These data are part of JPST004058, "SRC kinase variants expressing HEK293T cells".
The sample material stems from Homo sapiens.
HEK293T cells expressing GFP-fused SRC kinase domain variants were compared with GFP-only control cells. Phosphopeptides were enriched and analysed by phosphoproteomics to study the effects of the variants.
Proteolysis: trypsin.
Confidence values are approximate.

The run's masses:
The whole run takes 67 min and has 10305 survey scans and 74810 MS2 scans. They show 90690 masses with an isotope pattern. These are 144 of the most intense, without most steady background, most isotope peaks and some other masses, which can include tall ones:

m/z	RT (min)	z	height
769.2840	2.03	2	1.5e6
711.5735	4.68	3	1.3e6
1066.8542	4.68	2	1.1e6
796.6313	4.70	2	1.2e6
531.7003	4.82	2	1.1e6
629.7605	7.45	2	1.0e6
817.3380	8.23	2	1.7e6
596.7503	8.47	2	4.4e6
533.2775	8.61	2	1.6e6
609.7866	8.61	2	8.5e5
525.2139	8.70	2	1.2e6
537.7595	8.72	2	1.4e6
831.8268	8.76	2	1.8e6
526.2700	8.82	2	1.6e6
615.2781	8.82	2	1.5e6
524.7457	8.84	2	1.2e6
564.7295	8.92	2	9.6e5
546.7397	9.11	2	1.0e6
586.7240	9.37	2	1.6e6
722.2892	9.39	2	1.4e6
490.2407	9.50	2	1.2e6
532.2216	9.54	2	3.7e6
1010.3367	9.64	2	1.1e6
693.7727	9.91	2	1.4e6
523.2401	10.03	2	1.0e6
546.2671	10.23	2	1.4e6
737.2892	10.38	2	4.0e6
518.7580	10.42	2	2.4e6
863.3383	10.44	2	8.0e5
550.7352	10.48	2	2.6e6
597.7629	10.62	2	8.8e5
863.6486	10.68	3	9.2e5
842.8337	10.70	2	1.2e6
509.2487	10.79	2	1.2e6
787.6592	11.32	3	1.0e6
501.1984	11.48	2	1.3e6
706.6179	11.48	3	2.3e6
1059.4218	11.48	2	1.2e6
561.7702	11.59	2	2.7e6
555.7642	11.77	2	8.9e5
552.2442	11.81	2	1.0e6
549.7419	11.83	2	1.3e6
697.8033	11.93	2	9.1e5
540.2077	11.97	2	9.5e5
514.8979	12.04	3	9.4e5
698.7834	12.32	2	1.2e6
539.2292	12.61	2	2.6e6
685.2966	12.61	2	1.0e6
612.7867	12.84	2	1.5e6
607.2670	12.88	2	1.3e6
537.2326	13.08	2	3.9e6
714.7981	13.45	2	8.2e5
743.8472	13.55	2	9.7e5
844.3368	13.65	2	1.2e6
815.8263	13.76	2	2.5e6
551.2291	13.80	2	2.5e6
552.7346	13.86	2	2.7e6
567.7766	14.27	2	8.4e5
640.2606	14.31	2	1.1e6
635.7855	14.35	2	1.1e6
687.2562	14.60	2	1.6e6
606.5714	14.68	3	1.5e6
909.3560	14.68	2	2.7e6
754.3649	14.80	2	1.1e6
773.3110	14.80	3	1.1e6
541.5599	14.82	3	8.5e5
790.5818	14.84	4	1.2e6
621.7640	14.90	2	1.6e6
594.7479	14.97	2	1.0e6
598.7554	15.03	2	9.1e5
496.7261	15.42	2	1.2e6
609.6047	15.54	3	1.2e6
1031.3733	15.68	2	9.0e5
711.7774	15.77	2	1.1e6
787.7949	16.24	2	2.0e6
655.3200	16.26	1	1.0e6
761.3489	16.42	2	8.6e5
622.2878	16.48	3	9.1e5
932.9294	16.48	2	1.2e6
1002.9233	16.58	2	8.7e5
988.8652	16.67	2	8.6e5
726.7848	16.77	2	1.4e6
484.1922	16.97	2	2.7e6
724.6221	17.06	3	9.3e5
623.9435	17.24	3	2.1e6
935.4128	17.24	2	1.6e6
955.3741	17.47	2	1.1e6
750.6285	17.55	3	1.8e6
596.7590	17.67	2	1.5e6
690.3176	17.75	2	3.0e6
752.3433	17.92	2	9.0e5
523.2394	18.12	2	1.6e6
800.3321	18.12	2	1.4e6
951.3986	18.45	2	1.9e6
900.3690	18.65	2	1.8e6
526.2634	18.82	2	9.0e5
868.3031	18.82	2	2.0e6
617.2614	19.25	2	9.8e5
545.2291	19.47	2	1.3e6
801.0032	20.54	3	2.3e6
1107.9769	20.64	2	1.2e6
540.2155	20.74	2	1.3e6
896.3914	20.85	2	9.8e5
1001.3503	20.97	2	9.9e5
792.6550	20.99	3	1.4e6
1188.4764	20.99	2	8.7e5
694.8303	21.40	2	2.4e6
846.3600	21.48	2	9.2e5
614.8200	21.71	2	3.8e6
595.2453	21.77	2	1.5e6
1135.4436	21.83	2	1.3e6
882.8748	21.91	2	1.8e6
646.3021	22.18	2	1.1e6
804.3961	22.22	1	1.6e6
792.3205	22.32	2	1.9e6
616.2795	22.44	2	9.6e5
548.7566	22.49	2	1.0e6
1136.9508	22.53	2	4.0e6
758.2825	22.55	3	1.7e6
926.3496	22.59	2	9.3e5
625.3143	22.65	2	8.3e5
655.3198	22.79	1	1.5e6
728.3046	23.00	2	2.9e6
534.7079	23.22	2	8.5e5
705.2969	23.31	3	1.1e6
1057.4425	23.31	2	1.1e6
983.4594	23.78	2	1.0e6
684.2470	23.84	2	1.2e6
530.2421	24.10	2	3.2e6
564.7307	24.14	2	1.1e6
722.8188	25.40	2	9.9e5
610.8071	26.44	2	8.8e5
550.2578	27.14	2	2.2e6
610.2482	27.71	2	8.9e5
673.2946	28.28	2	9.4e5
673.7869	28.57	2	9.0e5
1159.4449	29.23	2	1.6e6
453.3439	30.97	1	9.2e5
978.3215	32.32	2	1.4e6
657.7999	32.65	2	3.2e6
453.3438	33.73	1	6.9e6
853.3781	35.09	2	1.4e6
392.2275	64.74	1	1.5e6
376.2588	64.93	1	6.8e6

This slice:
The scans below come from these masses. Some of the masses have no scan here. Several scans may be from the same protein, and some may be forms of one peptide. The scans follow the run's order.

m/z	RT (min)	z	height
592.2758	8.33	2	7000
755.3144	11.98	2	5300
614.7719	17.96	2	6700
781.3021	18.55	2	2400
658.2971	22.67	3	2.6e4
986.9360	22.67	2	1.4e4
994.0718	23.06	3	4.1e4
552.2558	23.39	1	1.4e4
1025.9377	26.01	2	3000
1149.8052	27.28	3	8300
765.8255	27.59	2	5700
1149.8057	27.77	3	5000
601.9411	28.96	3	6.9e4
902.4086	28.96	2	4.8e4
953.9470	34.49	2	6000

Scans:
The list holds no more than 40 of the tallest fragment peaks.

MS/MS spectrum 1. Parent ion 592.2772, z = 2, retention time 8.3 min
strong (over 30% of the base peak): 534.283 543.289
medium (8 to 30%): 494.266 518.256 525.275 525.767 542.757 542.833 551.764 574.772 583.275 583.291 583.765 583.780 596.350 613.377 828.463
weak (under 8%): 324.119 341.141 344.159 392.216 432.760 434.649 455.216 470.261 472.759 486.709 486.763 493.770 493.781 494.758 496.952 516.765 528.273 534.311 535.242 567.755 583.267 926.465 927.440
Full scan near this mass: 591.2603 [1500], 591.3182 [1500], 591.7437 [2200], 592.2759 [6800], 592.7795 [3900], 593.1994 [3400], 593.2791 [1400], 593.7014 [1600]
Candidate sequences:
#1 EQTNQS(+79.97)LRK	probable
Interpreted peaks:
ion	m/z
b3-H2O	341.141
internal QTN	344.159
y7-NH3²⁺	455.216
p-H3PO4²⁺	543.289
p-H2O²⁺	583.275
y4	583.291
p-NH3²⁺	583.765
p-H2O²⁺ M+1	583.780
y5-H3PO4	613.377
y7-H3PO4	828.463

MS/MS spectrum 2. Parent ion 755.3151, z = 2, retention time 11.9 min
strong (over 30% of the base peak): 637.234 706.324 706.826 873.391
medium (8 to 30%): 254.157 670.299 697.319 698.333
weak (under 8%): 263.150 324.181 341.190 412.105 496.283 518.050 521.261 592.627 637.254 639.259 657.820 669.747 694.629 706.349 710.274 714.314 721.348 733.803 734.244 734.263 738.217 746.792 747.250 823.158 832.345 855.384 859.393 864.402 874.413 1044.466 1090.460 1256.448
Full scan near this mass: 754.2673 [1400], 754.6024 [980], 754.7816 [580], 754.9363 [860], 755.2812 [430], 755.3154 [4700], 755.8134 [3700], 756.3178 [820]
Candidate sequences:
#1 RPST(+79.97)DPQPC(+57.02)SER	favoured
#2 RPS(+79.97)TDPQPC(+57.02)SER	outside chance
Interpreted peaks, assuming the first:
ion	m/z
b2	254.157
b3	341.190
b5	637.234
p-H3PO4²⁺	706.324
p-H3PO4²⁺ M+1	706.826
p-NH3²⁺	746.792
y7-H2O	855.384
y7	873.391
y10	1256.448

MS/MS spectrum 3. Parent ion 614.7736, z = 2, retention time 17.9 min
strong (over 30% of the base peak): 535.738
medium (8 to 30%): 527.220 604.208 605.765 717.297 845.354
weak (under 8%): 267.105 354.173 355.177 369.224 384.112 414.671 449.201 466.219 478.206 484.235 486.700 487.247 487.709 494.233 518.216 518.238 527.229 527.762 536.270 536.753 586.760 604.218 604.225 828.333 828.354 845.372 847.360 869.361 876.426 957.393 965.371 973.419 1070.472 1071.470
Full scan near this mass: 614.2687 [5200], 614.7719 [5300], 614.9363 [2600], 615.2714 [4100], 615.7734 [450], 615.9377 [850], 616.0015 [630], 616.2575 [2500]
Candidate sequences:
#1 GTPQQIDY(+79.97)AR	secure
Interpreted peaks:
ion	m/z
y6-NH3²⁺	414.671
y7-H2O²⁺	478.206
b5-H2O	494.233
y8-NH3²⁺	527.220
y8²⁺	535.738
y4	604.208
p-H2O²⁺	605.765
y5	717.297
y6-NH3	828.333
y6	845.354
b8-H2O	965.371
y7	973.419
y8	1070.472

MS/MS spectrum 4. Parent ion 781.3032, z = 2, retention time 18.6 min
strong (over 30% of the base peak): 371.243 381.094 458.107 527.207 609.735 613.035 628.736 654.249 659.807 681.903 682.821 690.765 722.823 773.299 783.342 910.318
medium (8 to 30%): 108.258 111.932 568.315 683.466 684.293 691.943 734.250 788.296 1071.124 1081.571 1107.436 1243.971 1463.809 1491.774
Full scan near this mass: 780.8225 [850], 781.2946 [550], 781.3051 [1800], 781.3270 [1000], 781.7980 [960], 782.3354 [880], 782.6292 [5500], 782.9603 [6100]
Candidate sequences: no peptide assigned

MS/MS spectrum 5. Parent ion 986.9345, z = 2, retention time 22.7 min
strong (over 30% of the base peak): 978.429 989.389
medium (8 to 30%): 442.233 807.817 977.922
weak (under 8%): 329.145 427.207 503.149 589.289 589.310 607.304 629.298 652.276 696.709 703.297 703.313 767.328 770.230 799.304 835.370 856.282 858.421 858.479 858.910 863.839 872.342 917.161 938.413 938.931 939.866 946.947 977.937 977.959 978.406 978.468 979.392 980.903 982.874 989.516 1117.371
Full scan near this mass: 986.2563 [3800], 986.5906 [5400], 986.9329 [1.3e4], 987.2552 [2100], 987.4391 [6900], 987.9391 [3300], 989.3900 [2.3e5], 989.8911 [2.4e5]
Candidate sequences:
#1 EQAIGEY(+79.97)EDLRAENQK	probable
Interpreted peaks:
ion	m/z
b3	329.145
b4	442.233
y5	589.289
y7	858.479
p-H2O²⁺	977.937
p-NH3²⁺	978.429

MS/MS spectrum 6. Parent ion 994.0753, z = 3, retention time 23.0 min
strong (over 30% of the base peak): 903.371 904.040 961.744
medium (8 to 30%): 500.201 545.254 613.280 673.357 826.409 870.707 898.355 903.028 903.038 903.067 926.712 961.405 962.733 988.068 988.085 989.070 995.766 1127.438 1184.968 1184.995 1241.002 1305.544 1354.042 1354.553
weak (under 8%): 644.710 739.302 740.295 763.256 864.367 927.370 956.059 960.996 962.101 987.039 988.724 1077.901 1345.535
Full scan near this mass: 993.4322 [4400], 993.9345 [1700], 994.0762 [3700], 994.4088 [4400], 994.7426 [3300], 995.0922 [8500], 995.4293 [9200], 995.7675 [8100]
Candidate sequences:
#1 DSAPELNVS(+79.97)SS(+79.97)ETEEDKEEAKPDGEK	outside chance
#2 DSAPELNVSS(+79.97)S(+79.97)ETEEDKEEAKPDGEK	outside chance
#3 DSAPELNVS(+79.97)S(+79.97)SETEEDKEEAKPDGEK	outside chance
#4 DSAPELNVS(+79.97)SSET(+79.97)EEDKEEAKPDGEK	outside chance
Interpreted peaks, assuming the first:
ion	m/z
b5	500.201
y5	545.254
b6	613.280
y6	673.357
b8	826.409
y23³⁺	903.038
y23³⁺ M+1	903.371
y24³⁺	926.712
p-H3PO4³⁺	961.405
p-H2O³⁺	988.068
y18²⁺	1077.901
y19²⁺	1127.438
y21²⁺	1241.002
y22²⁺	1305.544
y23-NH3²⁺	1345.535
y23²⁺	1354.042
y23²⁺ M+1	1354.553

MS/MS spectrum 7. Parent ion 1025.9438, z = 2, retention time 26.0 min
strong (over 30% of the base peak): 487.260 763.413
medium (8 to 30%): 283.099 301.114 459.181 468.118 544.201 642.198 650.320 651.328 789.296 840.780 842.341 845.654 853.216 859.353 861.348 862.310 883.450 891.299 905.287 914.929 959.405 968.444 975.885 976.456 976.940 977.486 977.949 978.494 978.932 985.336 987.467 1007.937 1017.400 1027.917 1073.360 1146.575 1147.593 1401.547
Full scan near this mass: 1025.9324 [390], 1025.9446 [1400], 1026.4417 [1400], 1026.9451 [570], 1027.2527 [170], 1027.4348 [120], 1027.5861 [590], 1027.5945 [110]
Candidate sequences:
#1 SGSSSSSSGT(+79.97)PASQLYPQSR	outside chance
#2 SGSSSSSS(+79.97)GTPASQLYPQSR	outside chance
#3 SGSSSSS(+79.97)SGTPASQLYPQSR	outside chance
#4 SGSSSS(+79.97)SSGTPASQLYPQSR	outside chance
Interpreted peaks, assuming the first:
ion	m/z
b4-H2O	301.114
y4	487.260
y5	650.320
y6	763.413
b10	905.287
p-H3PO4²⁺	976.940
y8	978.494
p-NH3²⁺	1017.400
b12	1073.360
y10	1146.575
b15	1401.547

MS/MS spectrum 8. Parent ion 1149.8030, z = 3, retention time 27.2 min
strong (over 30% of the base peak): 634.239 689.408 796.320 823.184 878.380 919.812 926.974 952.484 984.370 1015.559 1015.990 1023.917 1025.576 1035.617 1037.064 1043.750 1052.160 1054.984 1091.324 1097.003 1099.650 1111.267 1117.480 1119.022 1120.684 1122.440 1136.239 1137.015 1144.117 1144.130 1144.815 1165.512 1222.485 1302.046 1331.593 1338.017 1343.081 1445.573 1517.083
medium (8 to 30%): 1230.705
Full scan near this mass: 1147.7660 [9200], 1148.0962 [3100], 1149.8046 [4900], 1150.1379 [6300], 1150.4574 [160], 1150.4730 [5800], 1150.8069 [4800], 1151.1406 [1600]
Candidate sequences: no confident match

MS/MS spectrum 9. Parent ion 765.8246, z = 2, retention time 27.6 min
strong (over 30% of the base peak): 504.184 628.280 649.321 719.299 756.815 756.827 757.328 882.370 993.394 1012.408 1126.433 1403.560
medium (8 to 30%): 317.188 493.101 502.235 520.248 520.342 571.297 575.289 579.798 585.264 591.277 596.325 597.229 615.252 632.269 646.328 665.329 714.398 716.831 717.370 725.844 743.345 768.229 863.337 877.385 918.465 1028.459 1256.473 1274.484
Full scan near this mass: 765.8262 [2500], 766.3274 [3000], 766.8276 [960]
Candidate sequences:
#1 KFEDEYSEY(+79.97)LK	secure
Interpreted peaks:
ion	m/z
b4-H2O	502.235
b4	520.248
y4	632.269
p-H3PO4²⁺	716.831
y5	719.299
p-H2O²⁺	756.815
y6	882.370
y7-H2O	993.394
y8	1126.433

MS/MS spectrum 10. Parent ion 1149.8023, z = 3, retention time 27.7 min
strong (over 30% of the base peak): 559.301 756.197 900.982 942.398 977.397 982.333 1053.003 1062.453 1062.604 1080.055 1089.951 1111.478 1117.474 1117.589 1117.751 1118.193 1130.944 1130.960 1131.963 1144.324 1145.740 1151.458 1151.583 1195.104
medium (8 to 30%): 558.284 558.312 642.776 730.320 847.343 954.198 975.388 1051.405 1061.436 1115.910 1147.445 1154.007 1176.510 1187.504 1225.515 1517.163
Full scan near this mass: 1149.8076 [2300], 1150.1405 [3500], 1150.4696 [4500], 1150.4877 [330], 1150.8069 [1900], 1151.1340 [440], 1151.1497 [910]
Candidate sequences:
#1 REESPMDVDQPS(+79.97)PSAQDTQSIASDGT(+79.97)PQGEK	outside chance
#2 REESPMDVDQPS(+79.97)PSAQDTQSIAS(+79.97)DGTPQGEK	outside chance
#3 REESPMDVDQPSPS(+79.97)AQDTQSIASDGT(+79.97)PQGEK	outside chance
Interpreted peaks, assuming the first:
ion	m/z
y5	558.284
b11²⁺	642.776
b6	730.320
b17²⁺	975.388
y10-H2O	1051.405
b19²⁺	1089.951
y21²⁺	1130.960
b22-H3PO4²⁺	1176.510
b10	1187.504
b22²⁺	1225.515

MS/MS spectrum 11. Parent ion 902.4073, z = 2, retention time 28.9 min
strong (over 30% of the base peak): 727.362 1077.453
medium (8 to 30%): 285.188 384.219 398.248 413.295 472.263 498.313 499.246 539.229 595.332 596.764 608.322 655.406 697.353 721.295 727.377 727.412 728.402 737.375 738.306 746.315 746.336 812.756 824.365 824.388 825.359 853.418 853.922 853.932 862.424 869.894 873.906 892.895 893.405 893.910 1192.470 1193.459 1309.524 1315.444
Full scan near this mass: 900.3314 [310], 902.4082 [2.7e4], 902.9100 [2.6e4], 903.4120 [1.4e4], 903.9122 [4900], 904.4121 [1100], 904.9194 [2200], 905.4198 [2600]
Candidate sequences:
#1 GVGVALDDPY(+79.97)ENYRR	probable
Interpreted peaks:
ion	m/z
b5	384.219
y7²⁺	539.229
y4	608.322
b8	727.362
y5	737.375
y11²⁺	746.315
y13²⁺	824.365
p-H3PO4²⁺	853.418
p-H3PO4²⁺ M+1	853.922
y14²⁺	873.906
p-H2O²⁺	893.405
p-NH3²⁺	893.910
y7	1077.453
y8	1192.470

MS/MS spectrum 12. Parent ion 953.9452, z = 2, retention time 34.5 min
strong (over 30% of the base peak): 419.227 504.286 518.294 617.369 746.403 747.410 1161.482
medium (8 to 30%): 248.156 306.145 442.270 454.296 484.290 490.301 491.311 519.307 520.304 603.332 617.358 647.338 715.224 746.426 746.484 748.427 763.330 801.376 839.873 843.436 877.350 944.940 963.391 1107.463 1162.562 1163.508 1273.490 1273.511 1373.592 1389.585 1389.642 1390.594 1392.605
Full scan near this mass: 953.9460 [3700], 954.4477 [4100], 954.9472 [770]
Candidate sequences:
#1 YAALVVEPTSDGNY(+79.97)VTK	probable
Interpreted peaks:
ion	m/z
y2	248.156
b3	306.145
b4	419.227
a5	490.301
b5	518.294
b6	617.369
b7	746.403
y14²⁺	801.376
p-H2O²⁺	944.940
y8	963.391
y10	1161.482
y11-NH3	1273.490
y12	1389.585
y12 M+1	1390.594

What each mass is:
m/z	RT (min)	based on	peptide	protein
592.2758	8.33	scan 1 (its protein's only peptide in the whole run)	EQTNQS(+79.97)LRK	GPATCH4 (rests on one peptide)
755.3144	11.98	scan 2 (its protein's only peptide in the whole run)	RPST(+79.97)DPQPC(+57.02)SER (site uncertain)	NKD2 (rests on one peptide)
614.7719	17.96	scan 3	GTPQQIDY(+79.97)AR	FUBP1
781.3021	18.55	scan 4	unknown	-
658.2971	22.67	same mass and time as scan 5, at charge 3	EQAIGEY(+79.97)EDLRAENQK	SHTN1
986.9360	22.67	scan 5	EQAIGEY(+79.97)EDLRAENQK	SHTN1
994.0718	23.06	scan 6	DSAPELNVS(+79.97)SS(+79.97)ETEEDKEEAKPDGEK (only a guess)	USP48, if the peptide is right
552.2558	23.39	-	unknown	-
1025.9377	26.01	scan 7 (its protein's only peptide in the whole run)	SGSSSSSSGT(+79.97)PASQLYPQSR (only a guess)	KIF3B, if the peptide is right (rests on one peptide)
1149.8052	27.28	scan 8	unknown	-
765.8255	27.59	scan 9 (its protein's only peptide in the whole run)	KFEDEYSEY(+79.97)LK	PPIL3 (rests on one peptide)
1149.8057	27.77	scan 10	REESPMDVDQPS(+79.97)PSAQDTQSIASDGT(+79.97)PQGEK (only a guess)	HUWE1, if the peptide is right
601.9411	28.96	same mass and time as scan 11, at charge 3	GVGVALDDPY(+79.97)ENYRR	CHERP
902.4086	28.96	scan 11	GVGVALDDPY(+79.97)ENYRR	CHERP
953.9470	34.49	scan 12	YAALVVEPTSDGNY(+79.97)VTK	POLA1